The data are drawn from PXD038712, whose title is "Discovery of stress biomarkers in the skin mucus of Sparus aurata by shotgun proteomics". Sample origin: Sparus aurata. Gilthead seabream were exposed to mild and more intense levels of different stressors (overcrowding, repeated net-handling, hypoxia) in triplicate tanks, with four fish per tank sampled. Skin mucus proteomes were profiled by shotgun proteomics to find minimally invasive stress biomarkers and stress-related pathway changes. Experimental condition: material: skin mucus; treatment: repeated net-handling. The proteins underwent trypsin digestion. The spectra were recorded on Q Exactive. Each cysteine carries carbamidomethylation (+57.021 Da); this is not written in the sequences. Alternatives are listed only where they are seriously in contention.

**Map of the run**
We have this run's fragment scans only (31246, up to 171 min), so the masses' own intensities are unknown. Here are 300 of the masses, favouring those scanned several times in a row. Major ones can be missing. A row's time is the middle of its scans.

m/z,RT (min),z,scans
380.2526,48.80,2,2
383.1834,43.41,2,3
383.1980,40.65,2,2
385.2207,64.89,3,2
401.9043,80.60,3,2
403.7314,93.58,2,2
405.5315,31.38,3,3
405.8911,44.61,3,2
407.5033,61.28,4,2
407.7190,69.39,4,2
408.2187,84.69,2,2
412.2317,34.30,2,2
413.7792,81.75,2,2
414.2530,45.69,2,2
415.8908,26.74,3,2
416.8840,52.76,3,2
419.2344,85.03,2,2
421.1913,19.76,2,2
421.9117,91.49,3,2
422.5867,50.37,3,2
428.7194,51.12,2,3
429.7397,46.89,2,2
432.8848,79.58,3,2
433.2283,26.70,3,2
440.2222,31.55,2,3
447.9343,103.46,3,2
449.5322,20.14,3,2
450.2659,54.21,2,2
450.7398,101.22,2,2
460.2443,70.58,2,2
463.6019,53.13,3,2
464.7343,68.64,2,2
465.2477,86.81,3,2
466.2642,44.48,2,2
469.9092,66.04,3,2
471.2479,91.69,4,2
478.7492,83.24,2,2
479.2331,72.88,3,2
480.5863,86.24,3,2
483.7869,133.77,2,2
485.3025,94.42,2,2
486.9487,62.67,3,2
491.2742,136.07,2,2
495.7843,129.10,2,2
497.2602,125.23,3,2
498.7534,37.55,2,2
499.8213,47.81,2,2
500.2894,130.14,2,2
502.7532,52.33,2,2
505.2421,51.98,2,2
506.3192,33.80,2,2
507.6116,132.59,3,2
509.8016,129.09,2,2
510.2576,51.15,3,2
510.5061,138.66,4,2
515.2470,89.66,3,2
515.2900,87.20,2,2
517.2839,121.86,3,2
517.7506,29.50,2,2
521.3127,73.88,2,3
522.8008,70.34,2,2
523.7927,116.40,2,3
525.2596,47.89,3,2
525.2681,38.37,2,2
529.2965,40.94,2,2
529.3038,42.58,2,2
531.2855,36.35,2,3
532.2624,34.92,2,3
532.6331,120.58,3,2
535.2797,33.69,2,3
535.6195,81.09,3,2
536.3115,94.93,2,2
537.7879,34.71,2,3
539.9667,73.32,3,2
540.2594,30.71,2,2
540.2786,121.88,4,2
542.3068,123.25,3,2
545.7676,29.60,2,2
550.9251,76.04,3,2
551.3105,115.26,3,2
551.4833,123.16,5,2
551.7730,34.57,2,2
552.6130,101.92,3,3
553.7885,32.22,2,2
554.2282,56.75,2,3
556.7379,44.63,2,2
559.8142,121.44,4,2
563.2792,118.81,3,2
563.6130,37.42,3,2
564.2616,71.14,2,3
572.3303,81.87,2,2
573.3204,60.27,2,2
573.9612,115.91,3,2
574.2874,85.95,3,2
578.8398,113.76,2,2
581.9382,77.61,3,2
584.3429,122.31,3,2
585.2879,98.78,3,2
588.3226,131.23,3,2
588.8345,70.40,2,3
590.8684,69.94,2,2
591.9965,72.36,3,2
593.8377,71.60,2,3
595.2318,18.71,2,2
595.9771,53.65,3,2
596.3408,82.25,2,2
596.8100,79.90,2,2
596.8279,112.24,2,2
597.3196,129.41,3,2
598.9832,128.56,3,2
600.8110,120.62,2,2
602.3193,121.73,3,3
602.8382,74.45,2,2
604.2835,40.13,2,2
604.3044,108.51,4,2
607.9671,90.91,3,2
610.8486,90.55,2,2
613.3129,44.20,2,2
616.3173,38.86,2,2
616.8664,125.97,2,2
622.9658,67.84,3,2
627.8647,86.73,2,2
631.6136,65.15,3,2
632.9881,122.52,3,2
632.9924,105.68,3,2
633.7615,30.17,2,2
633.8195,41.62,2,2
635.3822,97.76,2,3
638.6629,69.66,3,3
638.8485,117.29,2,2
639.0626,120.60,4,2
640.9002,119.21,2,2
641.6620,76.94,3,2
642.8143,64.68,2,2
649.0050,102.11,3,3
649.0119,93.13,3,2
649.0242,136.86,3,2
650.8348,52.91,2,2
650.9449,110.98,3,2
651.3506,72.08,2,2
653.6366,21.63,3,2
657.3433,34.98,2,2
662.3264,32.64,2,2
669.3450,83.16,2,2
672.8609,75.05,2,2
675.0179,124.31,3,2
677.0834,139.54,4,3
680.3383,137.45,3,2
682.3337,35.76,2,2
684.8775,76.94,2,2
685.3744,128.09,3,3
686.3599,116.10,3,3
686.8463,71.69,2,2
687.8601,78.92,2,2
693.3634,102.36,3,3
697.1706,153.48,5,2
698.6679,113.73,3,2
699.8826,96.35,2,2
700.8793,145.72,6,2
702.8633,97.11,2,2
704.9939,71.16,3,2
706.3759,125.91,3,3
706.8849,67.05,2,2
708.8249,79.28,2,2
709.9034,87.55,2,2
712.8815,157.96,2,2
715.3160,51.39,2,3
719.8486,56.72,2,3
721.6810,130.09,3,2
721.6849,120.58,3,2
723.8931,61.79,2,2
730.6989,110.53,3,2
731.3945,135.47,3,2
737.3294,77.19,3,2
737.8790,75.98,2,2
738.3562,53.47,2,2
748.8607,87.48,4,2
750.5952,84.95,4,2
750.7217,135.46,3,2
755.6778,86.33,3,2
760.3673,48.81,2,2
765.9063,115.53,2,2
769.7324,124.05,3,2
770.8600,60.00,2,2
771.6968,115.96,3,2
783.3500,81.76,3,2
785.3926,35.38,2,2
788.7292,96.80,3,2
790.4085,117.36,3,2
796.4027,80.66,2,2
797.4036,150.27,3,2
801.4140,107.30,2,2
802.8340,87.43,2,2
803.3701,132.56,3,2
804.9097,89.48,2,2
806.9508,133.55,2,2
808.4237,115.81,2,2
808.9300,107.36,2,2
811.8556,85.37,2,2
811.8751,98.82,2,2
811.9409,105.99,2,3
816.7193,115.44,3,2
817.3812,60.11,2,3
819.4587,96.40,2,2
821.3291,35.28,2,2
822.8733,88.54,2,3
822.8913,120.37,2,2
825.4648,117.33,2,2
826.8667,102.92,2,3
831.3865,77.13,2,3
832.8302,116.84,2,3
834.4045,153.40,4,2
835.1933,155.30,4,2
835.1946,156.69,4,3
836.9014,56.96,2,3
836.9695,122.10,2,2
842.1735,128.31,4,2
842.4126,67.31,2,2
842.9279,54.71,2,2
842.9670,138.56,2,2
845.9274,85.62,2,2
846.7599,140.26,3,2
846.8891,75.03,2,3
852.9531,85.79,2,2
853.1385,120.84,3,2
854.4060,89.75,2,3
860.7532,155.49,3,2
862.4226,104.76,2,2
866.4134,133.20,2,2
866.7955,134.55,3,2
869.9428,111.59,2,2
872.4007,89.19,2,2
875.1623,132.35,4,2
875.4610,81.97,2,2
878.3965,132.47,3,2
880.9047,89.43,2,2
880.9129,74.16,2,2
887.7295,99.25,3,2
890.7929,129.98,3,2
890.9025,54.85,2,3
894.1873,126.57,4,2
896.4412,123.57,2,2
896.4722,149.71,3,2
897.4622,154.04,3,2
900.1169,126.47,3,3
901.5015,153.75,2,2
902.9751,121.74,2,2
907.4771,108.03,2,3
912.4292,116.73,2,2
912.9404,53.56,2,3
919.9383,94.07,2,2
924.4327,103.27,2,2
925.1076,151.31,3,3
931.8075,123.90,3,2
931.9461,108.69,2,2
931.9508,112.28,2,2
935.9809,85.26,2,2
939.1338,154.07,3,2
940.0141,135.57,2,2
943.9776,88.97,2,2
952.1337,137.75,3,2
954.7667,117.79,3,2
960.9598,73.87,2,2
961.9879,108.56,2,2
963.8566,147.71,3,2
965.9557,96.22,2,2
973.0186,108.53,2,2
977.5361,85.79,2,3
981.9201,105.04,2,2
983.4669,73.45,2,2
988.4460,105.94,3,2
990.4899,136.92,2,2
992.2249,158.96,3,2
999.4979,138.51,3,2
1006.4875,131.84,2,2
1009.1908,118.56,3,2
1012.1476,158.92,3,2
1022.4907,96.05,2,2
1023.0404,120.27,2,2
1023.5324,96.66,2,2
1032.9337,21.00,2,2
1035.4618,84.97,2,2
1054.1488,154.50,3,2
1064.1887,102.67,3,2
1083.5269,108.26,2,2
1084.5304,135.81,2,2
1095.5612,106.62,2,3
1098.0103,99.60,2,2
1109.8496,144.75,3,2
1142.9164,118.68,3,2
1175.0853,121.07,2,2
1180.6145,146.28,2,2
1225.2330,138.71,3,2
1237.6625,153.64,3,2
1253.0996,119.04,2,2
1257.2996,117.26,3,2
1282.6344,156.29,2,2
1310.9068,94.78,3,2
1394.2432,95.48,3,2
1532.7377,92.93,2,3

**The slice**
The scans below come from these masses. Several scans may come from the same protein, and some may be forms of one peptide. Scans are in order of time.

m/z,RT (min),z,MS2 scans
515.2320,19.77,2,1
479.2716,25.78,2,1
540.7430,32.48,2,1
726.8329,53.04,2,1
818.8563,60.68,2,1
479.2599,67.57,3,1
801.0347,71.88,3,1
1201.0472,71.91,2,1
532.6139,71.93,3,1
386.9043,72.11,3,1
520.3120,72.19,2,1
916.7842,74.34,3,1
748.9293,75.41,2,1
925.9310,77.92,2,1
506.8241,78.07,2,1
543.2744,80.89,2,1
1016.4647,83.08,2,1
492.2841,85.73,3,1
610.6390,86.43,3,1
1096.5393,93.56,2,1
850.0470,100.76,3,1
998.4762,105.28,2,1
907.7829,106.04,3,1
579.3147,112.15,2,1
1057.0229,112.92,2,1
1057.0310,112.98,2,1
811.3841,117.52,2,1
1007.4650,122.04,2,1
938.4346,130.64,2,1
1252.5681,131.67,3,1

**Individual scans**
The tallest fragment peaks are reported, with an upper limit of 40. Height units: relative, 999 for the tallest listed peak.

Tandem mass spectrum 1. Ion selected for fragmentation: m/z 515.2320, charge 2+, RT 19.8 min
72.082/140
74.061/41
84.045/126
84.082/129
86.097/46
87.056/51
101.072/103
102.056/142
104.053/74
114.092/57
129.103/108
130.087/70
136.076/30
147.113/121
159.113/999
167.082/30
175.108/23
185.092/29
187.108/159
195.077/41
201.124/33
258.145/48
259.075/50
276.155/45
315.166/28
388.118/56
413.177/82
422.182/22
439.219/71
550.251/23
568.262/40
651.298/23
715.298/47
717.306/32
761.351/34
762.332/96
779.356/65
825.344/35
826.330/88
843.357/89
Matched peaks: a2 (159.113), b2 (187.108), Imm-E (102.056), Imm-V (72.082), Imm-K-NH3 (84.082), Imm-E-H2O (84.045), y1 (147.113), y1-H2O (129.103), Imm-Q (101.072), y6 (843.357), y6-NH3 (826.330), y6-H2O^2 (413.177), Imm-M (104.053), y3 (439.219), y1-NH3 (130.087), y6-CH4SO (779.356), y2-H2O (258.145), y5 (715.298), y2 (276.155), y4 (568.262), y6-H2O (825.344), Imm-Y (136.076), b3 (315.166), y4-H2O (550.251), y5-CH4SO (651.298), y6^2 (422.182)
Possible sequences: {"SVQM(+15.99)EYEK": "99%"}

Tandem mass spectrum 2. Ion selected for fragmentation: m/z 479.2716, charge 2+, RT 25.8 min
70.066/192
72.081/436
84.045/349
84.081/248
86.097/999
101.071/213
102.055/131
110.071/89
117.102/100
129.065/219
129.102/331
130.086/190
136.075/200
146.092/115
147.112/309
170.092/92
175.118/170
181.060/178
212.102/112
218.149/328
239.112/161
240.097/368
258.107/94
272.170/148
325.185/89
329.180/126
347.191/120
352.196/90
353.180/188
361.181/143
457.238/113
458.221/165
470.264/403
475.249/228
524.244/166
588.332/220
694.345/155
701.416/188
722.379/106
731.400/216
Matched peaks: Imm-L/I (86.097), precursor-H2O^2 (470.264), b2-NH3 (240.097), Imm-E-H2O (84.045), y1-H2O (129.102), y2 (218.149), y1 (147.112), Imm-K-NH3 (84.081), y4 (475.249), y5 (588.332), a1 (101.071), y1-NH3 (130.086), y6 (701.416), b3-NH3 (353.180), y4-NH3 (458.221), b2-H2O (239.112), Imm-E (102.055), y3-H2O (329.180), y3 (347.191), y4-H2O (457.238), b6-H2O (722.379), internal-QE (258.107), b3-H2O (352.196)
Possible sequences: {"QQLIQEAK": "99%"}

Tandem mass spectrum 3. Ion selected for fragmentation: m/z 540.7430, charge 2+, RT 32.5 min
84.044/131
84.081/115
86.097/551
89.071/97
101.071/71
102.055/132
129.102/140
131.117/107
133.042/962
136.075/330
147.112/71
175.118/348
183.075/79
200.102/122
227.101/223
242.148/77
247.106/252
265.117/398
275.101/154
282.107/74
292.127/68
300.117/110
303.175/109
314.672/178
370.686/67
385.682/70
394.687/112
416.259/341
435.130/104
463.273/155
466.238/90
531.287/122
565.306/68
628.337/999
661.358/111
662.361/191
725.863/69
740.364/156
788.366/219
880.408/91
Matched peaks: y5 (628.337), Imm-C(cam) (133.042), Imm-L/I (86.097), a2 (265.117), y1 (175.118), y3 (416.259), Imm-Y (136.075), y6 (788.366), y5^2 (314.672), b2-H2O (275.101), a1 (102.055), Imm-E-H2O (84.044), y4 (531.287), y6^2 (394.687), y2 (303.175), b3-H2O (435.130), internal-IQ (242.148), Imm-Q (101.071), y6-H2O^2 (385.682)
Possible sequences: {"EYCPDIQR": "99%"}

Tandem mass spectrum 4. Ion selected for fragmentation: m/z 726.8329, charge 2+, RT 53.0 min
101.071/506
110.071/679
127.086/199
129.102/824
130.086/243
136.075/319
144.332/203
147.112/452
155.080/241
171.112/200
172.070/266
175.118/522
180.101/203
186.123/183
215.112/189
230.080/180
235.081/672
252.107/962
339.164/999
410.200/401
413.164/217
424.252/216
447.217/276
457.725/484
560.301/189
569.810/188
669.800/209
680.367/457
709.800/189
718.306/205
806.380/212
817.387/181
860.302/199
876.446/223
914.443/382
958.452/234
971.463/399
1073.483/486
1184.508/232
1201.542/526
Matched peaks: b2 (252.107), Imm-H (110.071), b2-NH3 (235.081), y10 (1201.542), y1 (175.118), Imm-Q (101.071), y9 (1073.483), y6 (680.367), Imm-Y (136.075), y8 (958.452), y10-NH3 (1184.508), y11^2 (669.800), precursor-NH3^2 (718.306)
Possible sequences: {"NHQDYDFISGTR": "90%"}

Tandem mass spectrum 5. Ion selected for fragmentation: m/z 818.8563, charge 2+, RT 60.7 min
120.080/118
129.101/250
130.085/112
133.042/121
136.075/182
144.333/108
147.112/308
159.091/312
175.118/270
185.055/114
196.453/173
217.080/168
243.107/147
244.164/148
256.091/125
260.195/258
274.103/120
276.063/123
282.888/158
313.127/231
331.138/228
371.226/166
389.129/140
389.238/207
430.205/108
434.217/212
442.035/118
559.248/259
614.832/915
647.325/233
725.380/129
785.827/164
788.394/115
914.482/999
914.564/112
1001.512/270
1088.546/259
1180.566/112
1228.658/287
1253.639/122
Matched peaks: y8 (914.482), y1 (175.118), y9 (1001.512), y10 (1088.546), y5 (647.325), y3 (434.217), b4 (389.129), b3-H2O (256.091), Imm-C(cam) (133.042), b3 (274.103), b2-H2O (185.055)
Possible sequences: {"DSADCSSPGINVCVR": "99%"}

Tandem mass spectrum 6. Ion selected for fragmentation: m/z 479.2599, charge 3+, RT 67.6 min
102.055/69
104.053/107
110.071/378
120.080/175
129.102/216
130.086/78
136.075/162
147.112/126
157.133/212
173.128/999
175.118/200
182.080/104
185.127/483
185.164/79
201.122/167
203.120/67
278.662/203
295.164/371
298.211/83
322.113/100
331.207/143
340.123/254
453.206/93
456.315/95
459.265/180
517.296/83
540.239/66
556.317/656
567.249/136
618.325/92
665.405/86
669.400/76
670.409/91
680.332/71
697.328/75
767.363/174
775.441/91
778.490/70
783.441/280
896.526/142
Matched peaks: a2 (173.128), y5 (556.317), Imm-H (110.071), y7 (783.441), internal-SDH (340.123), y5^2 (278.662), y1 (175.118), y4 (459.265), b7 (767.363), b2 (201.122), y3 (331.207), y8 (896.526), internal-SDH-H2O (322.113), internal-LSDH (453.206), y11^2 (618.325), y9^2 (517.296), y6 (669.400), b5 (540.239)
Possible sequences: {"SLSDHINLPQGVR": "99%"}

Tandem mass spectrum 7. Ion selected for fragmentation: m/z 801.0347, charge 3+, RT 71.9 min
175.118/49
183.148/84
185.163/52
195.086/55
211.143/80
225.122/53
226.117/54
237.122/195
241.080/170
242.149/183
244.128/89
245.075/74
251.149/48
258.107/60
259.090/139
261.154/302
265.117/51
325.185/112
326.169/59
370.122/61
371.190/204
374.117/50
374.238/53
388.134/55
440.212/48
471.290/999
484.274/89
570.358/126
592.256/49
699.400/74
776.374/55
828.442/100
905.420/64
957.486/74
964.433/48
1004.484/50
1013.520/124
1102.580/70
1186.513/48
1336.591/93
Matched peaks: y4 (471.290), y2 (261.154), b3 (371.190), b2 (242.149), internal-EE-H2O (241.080), internal-EE (259.090), y5 (570.358), internal-PIN (325.185), y7 (828.442), y2-NH3 (244.128), b4 (484.274), internal-PI-CO (183.148), internal-PI (211.143), internal-ED (245.075), y6 (699.400), y8 (957.486), internal-EEE-H2O (370.122), internal-QE (258.107), internal-EVP (326.169), internal-EEE (388.134), b2-NH3 (225.122), y3 (374.238), internal-EED (374.117), b11 (1186.513)
Possible sequences: {"LQELSQGGEEDEEEEEVPINK": "99%"}

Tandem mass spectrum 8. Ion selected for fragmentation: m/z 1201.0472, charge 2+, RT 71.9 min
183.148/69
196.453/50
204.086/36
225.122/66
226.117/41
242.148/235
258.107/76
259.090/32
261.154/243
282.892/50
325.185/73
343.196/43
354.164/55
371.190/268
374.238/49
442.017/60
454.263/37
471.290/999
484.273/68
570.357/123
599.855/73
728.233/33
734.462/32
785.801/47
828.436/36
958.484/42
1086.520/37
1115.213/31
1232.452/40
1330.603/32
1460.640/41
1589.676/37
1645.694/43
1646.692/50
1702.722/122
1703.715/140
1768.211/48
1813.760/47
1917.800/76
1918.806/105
The same neutral mass as scan 7, in a different charge state and at about the same time. Shared peaks include scan 7's b2, b3, b4, y2, y3, y4, y5 and y7.
Matched peaks: y4 (471.290), b3 (371.190), y2 (261.154), b2 (242.148), y15 iso1 (1703.715), y5 (570.357), y15 (1702.722), y17 iso1 (1918.806), internal-QE (258.107), y17 (1917.800), internal-PIN (325.185), b4 (484.273), b2-NH3 (225.122), b3-NH3 (354.164), y14 iso1 (1646.692), y3 (374.238), y16-NH3 (1813.760), a3 (343.196), y14 (1645.694), y4-NH3 (454.263), y9 (1086.520), y7 (828.436), internal-EE (259.090), y11 (1330.603)
Possible sequences: {"LQELSQGGEEDEEEEEVPINK": "99%"}

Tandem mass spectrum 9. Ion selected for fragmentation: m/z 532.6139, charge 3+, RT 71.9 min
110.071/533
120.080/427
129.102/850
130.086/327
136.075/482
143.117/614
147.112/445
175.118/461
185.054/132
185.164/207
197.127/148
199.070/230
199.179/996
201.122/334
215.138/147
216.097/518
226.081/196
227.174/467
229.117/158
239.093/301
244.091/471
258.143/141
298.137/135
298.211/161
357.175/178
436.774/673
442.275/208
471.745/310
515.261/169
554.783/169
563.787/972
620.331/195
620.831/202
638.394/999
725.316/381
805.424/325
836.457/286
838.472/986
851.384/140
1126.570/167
Matched peaks: y10^2 (563.787), y1-H2O (129.102), Imm-H (110.071), a2 (216.097), b2 (244.091), y1 (147.112), y1-NH3 (130.086), y7 (805.424), y8^2 (471.745), y11^2 iso1 (620.831), b2-H2O (226.081), y11^2 (620.331), b3 (357.175), y9^2 (515.261), y10-H2O^2 (554.783), y10 (1126.570), y2-H2O (258.143)
Possible sequences: {"NELLPSHSLELSEK": "99%"}
Apparently also in the isolation window: LIAEPVPGIR, charge 2, m/z 532.83; its peaks: y1 (175.118), b2 (227.174), b3 (298.211), y4 (442.275), y6 (638.394), y8 (838.472)

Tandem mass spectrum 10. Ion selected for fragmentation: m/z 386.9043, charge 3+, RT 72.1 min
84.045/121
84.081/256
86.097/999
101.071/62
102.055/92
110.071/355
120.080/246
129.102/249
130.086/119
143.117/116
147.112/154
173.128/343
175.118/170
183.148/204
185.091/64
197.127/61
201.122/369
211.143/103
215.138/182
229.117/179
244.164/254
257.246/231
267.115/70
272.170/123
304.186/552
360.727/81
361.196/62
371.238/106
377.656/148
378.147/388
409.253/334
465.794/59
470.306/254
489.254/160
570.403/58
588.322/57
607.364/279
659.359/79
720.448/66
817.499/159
Matched peaks: Imm-L/I (86.097), y5^2 (304.186), a2 (201.122), Imm-H (110.071), y7^2 (409.253), y5 (607.364), y4 (470.306), internal-IP-CO (183.148), b2 (229.117), y1 (175.118), y7 (817.499), y2 (272.170), Imm-E-H2O (84.045), y3 (371.238), internal-IP (211.143), Imm-E (102.055), y6^2 (360.727), y6 (720.448), internal-VP (197.127), y8^2 (465.794)
Possible sequences: {"VEIPIHVVPR": "99%"}

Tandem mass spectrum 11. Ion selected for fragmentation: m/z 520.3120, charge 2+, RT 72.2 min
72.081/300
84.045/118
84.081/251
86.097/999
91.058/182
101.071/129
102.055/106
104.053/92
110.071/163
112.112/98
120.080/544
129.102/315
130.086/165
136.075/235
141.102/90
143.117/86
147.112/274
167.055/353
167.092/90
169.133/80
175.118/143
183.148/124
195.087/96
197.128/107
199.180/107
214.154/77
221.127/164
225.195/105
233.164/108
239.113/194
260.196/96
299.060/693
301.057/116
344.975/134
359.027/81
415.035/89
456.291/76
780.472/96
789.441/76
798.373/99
Matched peaks: Imm-L/I (86.097), y1-H2O (129.102), y1 (147.112), Imm-K-NH3 (84.081), b2 (239.113), y1-NH3 (130.086), Imm-H (110.071), y2 (260.196)
Possible sequences: {"THLSDIILK": "90%"}

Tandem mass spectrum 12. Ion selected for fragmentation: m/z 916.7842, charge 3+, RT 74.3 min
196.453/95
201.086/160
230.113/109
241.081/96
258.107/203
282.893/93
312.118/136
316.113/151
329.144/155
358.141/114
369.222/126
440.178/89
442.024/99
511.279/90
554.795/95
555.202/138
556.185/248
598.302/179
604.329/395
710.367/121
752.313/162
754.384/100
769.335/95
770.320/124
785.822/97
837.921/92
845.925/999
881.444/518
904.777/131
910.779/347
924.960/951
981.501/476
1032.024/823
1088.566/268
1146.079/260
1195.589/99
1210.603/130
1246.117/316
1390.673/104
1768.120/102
Matched peaks: y16^2 (845.925), y18^2 (924.960), y20^2 (1032.024), y17^2 (881.444), y19^2 (981.501), y11^2 (604.329), precursor-H2O^3 (910.779), y24^2 (1246.117), y21^2 (1088.566), y22^2 (1146.079), b5-NH3 (556.185), b2 (258.107), internal-EA (201.086), b3 (329.144), internal-AED (316.113), b5-H2O (555.202), b3-NH3 (312.118), y23^2 (1210.603), y3 (369.222), b7-NH3 (770.320), y13^2 (710.367), a2 (230.113), b2-NH3 (241.081), y10^2 (554.795), b7-H2O (769.335), y9^2 (511.279), b4-H2O (440.178)
Possible sequences: {"QEAEDLTLSAPSSPDVSPQSSPRPPR": "99%"}

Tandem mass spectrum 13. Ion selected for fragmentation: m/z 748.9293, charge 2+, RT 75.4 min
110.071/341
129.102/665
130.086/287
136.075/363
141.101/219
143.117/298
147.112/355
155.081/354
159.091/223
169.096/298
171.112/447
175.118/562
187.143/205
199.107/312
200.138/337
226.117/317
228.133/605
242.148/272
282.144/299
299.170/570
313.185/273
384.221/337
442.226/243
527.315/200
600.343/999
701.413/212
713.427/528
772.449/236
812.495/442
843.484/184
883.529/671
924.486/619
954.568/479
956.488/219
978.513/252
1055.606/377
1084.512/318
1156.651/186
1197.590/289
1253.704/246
Matched peaks: y5 (600.343), y8 (883.529), y1 (175.118), y6 (713.427), y9 (954.568), y7 (812.495), y10 (1055.606), b2-H2O (155.081), b3-H2O (226.117), y12 (1253.704), b5 (442.226), y11 (1156.651)
Possible sequences: {"ATAPTTAAVIPTINR": "90%"}
Apparently also in the isolation window: AVAAAVGVSGTSVSNEAASPVAVTK, charge 3, m/z 748.40; its peaks: y1 (147.112), b2 (171.112), b3 (242.148), b4 (313.185), b5 (384.221), y7 (701.413), y8 (772.449), y9 (843.484)

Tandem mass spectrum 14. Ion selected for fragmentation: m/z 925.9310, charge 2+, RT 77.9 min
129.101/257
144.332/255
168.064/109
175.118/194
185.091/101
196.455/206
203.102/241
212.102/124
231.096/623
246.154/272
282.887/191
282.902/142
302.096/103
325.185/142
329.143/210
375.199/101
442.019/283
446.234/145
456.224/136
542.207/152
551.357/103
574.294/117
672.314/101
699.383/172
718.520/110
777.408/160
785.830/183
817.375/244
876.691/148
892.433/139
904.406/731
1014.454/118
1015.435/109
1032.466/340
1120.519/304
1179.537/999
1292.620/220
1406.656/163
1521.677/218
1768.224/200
Matched peaks: y10 (1179.537), y8 (904.406), b2 (231.096), y9 (1032.466), y2 (246.154), y7 (817.375), a2 (203.102), y11 (1292.620), y13 (1521.677), internal-VDN (329.143), y1 (175.118), y12 (1406.656), b5-NH3 (542.207), y4 (446.234), y9-H2O (1014.454), y5 (574.294), y9-NH3 (1015.435), b6 (672.314), y3 (375.199)
Possible sequences: {"TEVDNLFQSNEQAEAR": "99%"}

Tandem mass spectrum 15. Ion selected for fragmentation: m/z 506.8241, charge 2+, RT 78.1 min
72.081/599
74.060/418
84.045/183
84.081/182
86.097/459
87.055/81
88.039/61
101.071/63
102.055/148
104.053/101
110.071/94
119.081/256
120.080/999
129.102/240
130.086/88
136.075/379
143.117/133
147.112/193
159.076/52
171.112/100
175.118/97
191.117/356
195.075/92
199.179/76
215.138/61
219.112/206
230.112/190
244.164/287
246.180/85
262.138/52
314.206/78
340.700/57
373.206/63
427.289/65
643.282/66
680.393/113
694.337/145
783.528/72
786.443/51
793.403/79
Matched peaks: Imm-V (72.081), Imm-L/I (86.097), a1 (74.060), y2 (244.164), y1-H2O (129.102), y1 (147.112), b2 (230.112), Imm-Q-NH3 (84.045), Imm-K-NH3 (84.081), y1-NH3 (130.086), internal-TLV (314.206), y7 (783.528), internal-TLVL (427.289), Imm-Q (101.071)
Possible sequences: {"TQTLVLLPK": "90%"}

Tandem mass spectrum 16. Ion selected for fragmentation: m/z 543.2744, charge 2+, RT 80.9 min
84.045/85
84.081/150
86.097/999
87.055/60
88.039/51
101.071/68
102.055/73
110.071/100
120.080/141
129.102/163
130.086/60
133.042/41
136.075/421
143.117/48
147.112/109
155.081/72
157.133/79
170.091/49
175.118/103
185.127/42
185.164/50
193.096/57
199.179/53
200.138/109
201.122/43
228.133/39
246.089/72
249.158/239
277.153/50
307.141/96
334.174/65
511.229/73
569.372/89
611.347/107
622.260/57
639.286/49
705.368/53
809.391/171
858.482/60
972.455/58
Matched peaks: Imm-L/I (86.097), Imm-Y (136.075), a2 (249.158), y7 (809.391), y1-H2O (129.102), Imm-K-NH3 (84.081), Imm-F (120.080), y1 (147.112), y2 (307.141), Imm-Q-NH3 (84.045), y4 (511.229), Imm-Q (101.071), b3 (334.174), y1-NH3 (130.086), y8 (972.455), y5-NH3 (622.260), b2 (277.153), y5 (639.286), Imm-C(cam) (133.042)
Possible sequences: {"IYGIQGFCK": "99%"}

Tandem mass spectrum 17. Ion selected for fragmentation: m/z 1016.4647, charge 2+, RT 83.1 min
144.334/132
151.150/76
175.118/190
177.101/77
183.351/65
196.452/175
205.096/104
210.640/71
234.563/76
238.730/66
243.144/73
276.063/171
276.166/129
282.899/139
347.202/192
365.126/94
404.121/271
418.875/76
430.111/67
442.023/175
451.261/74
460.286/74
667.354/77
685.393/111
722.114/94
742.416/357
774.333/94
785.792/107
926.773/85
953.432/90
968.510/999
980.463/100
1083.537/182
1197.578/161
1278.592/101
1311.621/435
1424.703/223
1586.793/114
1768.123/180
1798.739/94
Matched peaks: y9 (968.510), y12 (1311.621), y7 (742.416), internal-CDQ (404.121), y13 (1424.703), y3 (347.202), y1 (175.118), y10 (1083.537), internal-CD (276.063), y11 (1197.578), y2 (276.166), y6 (685.393), b2 (205.096), b3 (365.126), a2 (177.101), y4 (460.286)
Possible sequences: {"GFCDQLNNDPEGPQLATR": "99%"}

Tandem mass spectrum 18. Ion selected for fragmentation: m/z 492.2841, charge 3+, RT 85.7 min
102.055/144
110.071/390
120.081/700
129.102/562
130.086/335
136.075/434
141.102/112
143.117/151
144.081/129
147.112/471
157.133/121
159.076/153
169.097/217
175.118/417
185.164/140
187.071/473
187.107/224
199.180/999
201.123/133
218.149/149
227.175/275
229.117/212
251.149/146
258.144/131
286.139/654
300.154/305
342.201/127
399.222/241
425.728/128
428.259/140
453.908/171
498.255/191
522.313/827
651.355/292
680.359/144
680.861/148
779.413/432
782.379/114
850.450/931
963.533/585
Matched peaks: a2 (199.180), y7 (850.450), y4 (522.313), internal-DAV (286.139), y8 (963.533), internal-DA (187.071), y6 (779.413), y1 (175.118), Imm-H (110.071), internal-LDA (300.154), y5 (651.355), b2 (227.175), internal-LDAV (399.222), internal-LD (229.117), internal-DA-CO (159.076), internal-LH (251.149), Imm-E (102.055), internal-LD-CO (201.123), y7^2 (425.728), b3 (342.201)
Possible sequences: {"ILDAVIAQEPLHR": "99%"}

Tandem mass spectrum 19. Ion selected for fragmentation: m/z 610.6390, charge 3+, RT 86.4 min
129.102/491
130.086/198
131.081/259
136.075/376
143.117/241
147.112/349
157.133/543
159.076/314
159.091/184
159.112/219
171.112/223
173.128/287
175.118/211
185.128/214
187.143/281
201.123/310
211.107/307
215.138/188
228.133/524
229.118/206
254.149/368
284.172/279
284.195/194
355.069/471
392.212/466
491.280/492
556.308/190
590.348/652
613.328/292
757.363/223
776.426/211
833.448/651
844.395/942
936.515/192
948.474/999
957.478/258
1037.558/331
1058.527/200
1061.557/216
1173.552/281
Matched peaks: y7 (844.395), b2 (228.133), y1-H2O (129.102), y1 (147.112), b2-NH3 (211.107), y10 (1173.552), y2 (284.172), y8 (957.478), y6 (757.363), y9 (1058.527), y1-NH3 (130.086)
Possible sequences: {"VQTSLQDTISDLNMHK": "99%"}
Apparently also in the isolation window: GTLDGWVVSSAK, charge 2, m/z 610.32; its peaks: b2 (159.076), y4 (392.212), y5 (491.280), y6 (590.348), y7 (776.426), y8 (833.448), y9 (948.474), y10 (1061.557)

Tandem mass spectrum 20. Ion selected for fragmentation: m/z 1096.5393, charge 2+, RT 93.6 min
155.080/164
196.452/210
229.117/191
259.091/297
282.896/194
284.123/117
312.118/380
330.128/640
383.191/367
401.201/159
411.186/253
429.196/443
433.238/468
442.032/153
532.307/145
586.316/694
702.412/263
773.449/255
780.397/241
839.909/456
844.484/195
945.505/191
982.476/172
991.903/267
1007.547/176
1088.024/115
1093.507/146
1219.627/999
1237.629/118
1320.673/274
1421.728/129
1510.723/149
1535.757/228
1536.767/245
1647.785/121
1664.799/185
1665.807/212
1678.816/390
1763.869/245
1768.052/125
Matched peaks: y12 (1219.627), b3 (330.128), y4 (433.238), b4 (429.196), b3-H2O (312.118), b2 (259.091), y13 (1320.673), y7 (702.412), y8 (773.449), b4-H2O (411.186), y15 iso1 (1536.767), y17 (1763.869), y15 (1535.757), y16 iso1 (1665.807), y9 (844.484), internal-VE (229.117), y16 (1664.799), y10 (1007.547), a4 (401.201), y5 (532.307), y14 (1421.728), y16-NH3 (1647.785), precursor-NH3^2 (1088.024)
Possible sequences: {"EEAVVENTTPDYAAGLVSAQK": "99%"}

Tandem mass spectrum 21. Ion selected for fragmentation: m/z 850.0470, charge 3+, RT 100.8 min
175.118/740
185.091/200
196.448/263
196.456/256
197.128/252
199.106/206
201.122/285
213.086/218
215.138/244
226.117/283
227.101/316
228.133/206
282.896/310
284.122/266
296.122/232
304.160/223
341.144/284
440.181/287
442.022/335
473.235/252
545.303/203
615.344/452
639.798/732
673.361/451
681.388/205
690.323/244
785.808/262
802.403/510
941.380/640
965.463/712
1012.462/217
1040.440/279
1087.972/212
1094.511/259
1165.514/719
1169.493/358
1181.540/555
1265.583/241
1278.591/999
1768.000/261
Matched peaks: y10 (1278.591), y1 (175.118), y10^2 (639.798), y7 (965.463), b9 (941.380), y9 (1181.540), y6 (802.403), y5 (673.361), b11 (1169.493), internal-GPAD (341.144), internal-GPA (226.117), b10 (1040.440), internal-PAD (284.122), y8 (1094.511), y11^2 (690.323), y2 (304.160), internal-TP (199.106), y4 (545.303), internal-PS (185.091)
Possible sequences: {"LGPADQEDDVETPSEYEQQLER": "99%"}

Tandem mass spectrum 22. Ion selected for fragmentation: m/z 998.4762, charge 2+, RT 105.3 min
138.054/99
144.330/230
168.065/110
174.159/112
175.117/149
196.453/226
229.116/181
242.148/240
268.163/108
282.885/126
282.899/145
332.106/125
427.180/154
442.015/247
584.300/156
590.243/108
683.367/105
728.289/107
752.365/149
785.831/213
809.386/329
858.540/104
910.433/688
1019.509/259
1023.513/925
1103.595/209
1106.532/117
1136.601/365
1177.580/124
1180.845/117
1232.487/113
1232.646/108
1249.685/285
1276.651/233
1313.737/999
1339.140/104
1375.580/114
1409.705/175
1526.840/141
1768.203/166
Matched peaks: y9 (1023.513), y8 (910.433), y10 (1136.601), y7 (809.386), y11 (1249.685), b2 (229.116), y12 (1409.705), y1 (175.117), y6 (752.365), y11-NH3 (1232.646)
Possible sequences: {"LDDNECLIITGSQQFSR": "99%"}

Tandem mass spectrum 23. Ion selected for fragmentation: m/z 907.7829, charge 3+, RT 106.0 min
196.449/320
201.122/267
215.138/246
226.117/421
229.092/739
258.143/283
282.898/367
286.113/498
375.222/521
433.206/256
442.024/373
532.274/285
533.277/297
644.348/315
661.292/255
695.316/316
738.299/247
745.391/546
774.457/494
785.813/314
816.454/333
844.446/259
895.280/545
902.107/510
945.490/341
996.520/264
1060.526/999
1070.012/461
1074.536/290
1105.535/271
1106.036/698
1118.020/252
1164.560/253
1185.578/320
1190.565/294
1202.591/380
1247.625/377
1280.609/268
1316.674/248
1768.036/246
Matched peaks: b2 (229.092), y19^2 iso1 (1106.036), y3 (375.222), precursor-NH3^3 (902.107), b3 (286.113), y18^2 (1070.012), y10 (1202.591), y8 (945.490), y7 (816.454), y10-NH3 (1185.578), b13-NH3^2 (695.316), y9 (1074.536), y2-H2O (258.143), y19^2 (1105.535), b11 (1164.560)
Possible sequences: {"NNGLLAHESEVNQLQEEGDRLVEK": "90%"}

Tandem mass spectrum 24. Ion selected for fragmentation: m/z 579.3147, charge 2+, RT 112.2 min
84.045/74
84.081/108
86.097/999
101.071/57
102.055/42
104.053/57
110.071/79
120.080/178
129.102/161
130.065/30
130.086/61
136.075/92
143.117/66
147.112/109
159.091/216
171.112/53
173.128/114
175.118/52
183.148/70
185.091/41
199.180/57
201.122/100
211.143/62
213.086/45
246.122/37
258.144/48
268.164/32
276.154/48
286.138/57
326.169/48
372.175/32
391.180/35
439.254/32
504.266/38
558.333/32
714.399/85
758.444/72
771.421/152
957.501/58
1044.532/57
Matched peaks: Imm-L/I (86.097), Imm-W (159.091), y1-H2O (129.102), y7 (771.421), a2 (173.128), y1 (147.112), Imm-K-NH3 (84.081), b2 (201.122), y6 (714.399), Imm-E-H2O (84.045), internal-PL-CO (183.148), internal-PL (211.143), y1-NH3 (130.086), y8 (957.501), y9 (1044.532), y2-H2O (258.144), y2 (276.154), Imm-E (102.055), y4 (504.266), y3 (391.180), internal-PLLD (439.254), internal-GPL (268.164)
Possible sequences: {"ISWGPLLDEK": "99%"}

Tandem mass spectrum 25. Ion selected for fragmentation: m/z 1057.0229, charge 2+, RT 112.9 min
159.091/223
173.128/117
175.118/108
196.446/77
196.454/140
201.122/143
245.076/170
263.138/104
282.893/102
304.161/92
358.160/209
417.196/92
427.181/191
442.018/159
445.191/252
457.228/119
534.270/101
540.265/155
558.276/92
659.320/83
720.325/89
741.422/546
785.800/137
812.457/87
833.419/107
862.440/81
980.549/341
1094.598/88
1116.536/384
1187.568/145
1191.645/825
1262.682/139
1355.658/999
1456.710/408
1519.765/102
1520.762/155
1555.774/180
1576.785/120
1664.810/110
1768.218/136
Matched peaks: y14 (1355.658), y15 (1456.710), y11 (1116.536), b4 (445.191), internal-IDE (358.160), b4-H2O (427.181), y16 (1555.774), internal-DE (245.076), b5-H2O (540.265), y12 (1187.568), b2 (201.122), internal-DELV (457.228), a2 (173.128), y8 (833.419), y5 (534.270), a4 (417.196), b5 (558.276), y7 (720.325)
Possible sequences: {"SIDELVTPAAPADLGEAGQMK": "85%", "VYWSGPCAPNPAAPNLIER at M+1": "15%"}
The fragments do not clearly separate these candidates.

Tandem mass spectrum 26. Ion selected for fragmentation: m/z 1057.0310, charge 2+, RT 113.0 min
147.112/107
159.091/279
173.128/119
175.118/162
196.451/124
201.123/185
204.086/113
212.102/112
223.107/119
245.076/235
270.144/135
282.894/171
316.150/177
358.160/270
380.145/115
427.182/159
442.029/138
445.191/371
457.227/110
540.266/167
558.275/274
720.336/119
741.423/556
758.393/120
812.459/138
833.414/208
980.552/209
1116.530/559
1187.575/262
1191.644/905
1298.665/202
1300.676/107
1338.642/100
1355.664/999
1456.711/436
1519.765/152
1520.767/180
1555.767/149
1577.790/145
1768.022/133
The same precursor as scan 25 and at about the same time. The peaks in common include that scan's b5, y7, y8, y11, y12, y14, y15 and y16.
Matched peaks: y14 (1355.664), y11 (1116.530), y15 (1456.711), b4 (445.191), b5 (558.275), internal-IDE (358.160), y12 (1187.575), internal-DE (245.076), y8 (833.414), b2 (201.123), b3 (316.150), b5-H2O (540.266), b4-H2O (427.182), y16 (1555.767), internal-TPA (270.144), b7 (758.393), a2 (173.128), y7 (720.336), internal-DELV (457.227), y1 (147.112), y14-NH3 (1338.642)
Possible sequences: {"SIDELVTPAAPADLGEAGQMK": "99%"}

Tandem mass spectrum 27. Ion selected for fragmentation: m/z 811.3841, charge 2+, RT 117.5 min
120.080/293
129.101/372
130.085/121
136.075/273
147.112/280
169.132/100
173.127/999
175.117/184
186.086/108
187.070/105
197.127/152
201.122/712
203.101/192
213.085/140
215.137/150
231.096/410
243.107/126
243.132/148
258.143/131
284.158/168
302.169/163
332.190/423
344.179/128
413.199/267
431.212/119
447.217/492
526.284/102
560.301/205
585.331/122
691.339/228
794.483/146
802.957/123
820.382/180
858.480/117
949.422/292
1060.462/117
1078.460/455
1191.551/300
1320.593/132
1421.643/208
Matched peaks: none
Possible sequences: not identified

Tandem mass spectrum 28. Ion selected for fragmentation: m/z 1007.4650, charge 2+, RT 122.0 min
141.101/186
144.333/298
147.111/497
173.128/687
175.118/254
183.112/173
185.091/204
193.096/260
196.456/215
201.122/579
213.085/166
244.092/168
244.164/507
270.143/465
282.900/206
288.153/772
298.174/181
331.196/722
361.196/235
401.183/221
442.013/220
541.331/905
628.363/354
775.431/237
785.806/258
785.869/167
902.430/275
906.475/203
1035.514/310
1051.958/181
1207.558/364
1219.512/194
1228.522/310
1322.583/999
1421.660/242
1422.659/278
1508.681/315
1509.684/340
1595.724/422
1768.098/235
Matched peaks: y12 (1322.583), y5 (541.331), b3 (288.153), y3 (331.196), a2 (173.128), b2 (201.122), y2 (244.164), y1 (147.111), b3-H2O (270.143), y15 (1595.724), y11 (1207.558), y6 (628.363), y14 iso1 (1509.684), y14 (1508.681), y9 (1035.514), y13 iso1 (1422.659), y13 (1421.660), y7 (775.431), b4-H2O (401.183), internal-SP (185.091), y8 (906.475), internal-SPI (298.174), b2-H2O (183.112)
Possible sequences: {"SLSMSSVDGDEMFSPISPK": "99%"}

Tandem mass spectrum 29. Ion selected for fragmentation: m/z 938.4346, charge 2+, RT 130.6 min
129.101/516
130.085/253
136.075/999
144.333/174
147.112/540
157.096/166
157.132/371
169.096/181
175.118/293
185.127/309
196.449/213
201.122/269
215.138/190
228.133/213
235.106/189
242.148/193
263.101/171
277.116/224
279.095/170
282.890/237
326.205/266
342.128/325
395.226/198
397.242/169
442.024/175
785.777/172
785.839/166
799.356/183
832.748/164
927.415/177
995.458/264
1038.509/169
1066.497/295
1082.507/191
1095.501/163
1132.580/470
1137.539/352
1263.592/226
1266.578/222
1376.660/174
Matched peaks: Imm-Y (136.075), y1 (147.112), y1-H2O (129.101), a2 (157.132), y10 (1137.539), b2 (185.127), y9 (1066.497), y8 (995.458), y1-NH3 (130.085), y11 (1266.578), y3 (395.226)
Possible sequences: {"ALYDFEAAEDNELTFK": "90%"}

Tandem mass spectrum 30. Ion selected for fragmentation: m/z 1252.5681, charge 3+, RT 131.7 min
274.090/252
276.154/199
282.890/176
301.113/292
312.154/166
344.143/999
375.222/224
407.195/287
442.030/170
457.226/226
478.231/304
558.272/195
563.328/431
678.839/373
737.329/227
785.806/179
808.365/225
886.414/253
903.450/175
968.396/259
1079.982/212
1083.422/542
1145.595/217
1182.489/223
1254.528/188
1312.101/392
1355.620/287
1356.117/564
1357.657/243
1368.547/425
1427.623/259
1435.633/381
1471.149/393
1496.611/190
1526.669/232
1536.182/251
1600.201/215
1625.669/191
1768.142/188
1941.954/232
Matched peaks: b3 (344.143), y22^2 iso1 (1356.117), y24^2 (1471.149), y21^2 (1312.101), y23^2 (1435.633), y11^2 (678.839), y22^2 (1355.620), b8 (886.414), y25-NH3^2 (1526.669), b4 (457.226), y3 (375.222), b5 (558.272), y7 (903.450)
Possible sequences: {"DLDLTEQACSPLQQSFNEYCPDIQRQEDEVK": "90%"}
Apparently also in the isolation window: NADMSDDMQQDAVDCAMQAMEK, charge 2, m/z 1252.48; its peaks: y2 (276.154), b3 (301.113), y3 (407.195), y4 (478.231), y6 (737.329), y7 (808.365), y8 (968.396), y9 (1083.422), y10 (1182.489), y12 (1368.547), y13 (1496.611)

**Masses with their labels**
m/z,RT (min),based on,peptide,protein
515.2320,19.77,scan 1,SVQM(+15.99)EYEK,Envoplakin-like (A0A671U1Y1)
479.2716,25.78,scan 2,QQLIQEAK,PRKCSH
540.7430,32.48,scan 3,EYCPDIQR,Envoplakin-like (A0A671U1Y1)
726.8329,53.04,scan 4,NHQDYDFISGTR,PAPSS1
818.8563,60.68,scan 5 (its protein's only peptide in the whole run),DSADCSSPGINVCVR,c7a (rests on one peptide)
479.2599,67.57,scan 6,SLSDHINLPQGVR,dcx
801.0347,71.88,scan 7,LQELSQGGEEDEEEEEVPINK,lsp1a
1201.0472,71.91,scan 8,LQELSQGGEEDEEEEEVPINK,lsp1a
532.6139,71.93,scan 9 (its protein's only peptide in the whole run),NELLPSHSLELSEK,POMP (rests on one peptide)
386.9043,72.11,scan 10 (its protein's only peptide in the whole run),VEIPIHVVPR,BRCC3 (rests on one peptide)
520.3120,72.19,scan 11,THLSDIILK,PDCD11
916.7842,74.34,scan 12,QEAEDLTLSAPSSPDVSPQSSPRPPR,usp24
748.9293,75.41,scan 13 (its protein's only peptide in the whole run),ATAPTTAAVIPTINR,USP8 (rests on one peptide)
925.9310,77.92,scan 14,TEVDNLFQSNEQAEAR,PDCD11
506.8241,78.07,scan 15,TQTLVLLPK,lsp1a
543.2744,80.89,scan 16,IYGIQGFCK,GRPEL1
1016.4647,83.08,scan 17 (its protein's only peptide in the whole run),GFCDQLNNDPEGPQLATR,GGA1 (rests on one peptide)
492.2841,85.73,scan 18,ILDAVIAQEPLHR,EFTUD2
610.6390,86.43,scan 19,VQTSLQDTISDLNMHK,NUP98
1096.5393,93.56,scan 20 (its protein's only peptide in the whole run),EEAVVENTTPDYAAGLVSAQK,NELFA (rests on one peptide)
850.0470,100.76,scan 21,LGPADQEDDVETPSEYEQQLER,NUP98
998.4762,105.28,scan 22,LDDNECLIITGSQQFSR,pargl
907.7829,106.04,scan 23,NNGLLAHESEVNQLQEEGDRLVEK,Envoplakin-like (A0A671U1Y1)
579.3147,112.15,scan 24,ISWGPLLDEK,Envoplakin-like (A0A671U1Y1)
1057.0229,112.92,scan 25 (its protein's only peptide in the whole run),SIDELVTPAAPADLGEAGQMK,WAPL (rests on one peptide)
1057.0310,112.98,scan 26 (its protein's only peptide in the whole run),SIDELVTPAAPADLGEAGQMK,WAPL (rests on one peptide)
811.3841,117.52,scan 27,not assigned,-
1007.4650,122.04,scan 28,SLSMSSVDGDEMFSPISPK,lsp1a
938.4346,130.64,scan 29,ALYDFEAAEDNELTFK,STAM2
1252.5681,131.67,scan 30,DLDLTEQACSPLQQSFNEYCPDIQRQEDEVK,Envoplakin-like (A0A671U1Y1)

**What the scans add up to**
- Scans 1, 3, 23, 24 and 30: 5 peptides of Envoplakin-like (LOC115575925, A0A671U1Y1). These scans cover residues 128-137, 244-251, 254-277 and 671-701 of its 2057 residues.
- Scans 7, 8, 15 and 28: 3 peptides of Non-muscle caldesmon-like (lsp1a, A0A671U8L8). These scans cover residues 103-123, 353-371 and 397-405 of its 567 residues.
- Scans 11 and 14: 2 peptides of Protein RRP5 homolog (PDCD11, A0A671UAU2). These scans cover residues 29-44 and 488-496 of its 1811 residues.
- Scans 19 and 21: 2 peptides of Nuclear pore complex protein Nup98-Nup96 (NUP98, A0A671V005). These scans cover residues 678-693 and 1305-1326 of its 1836 residues.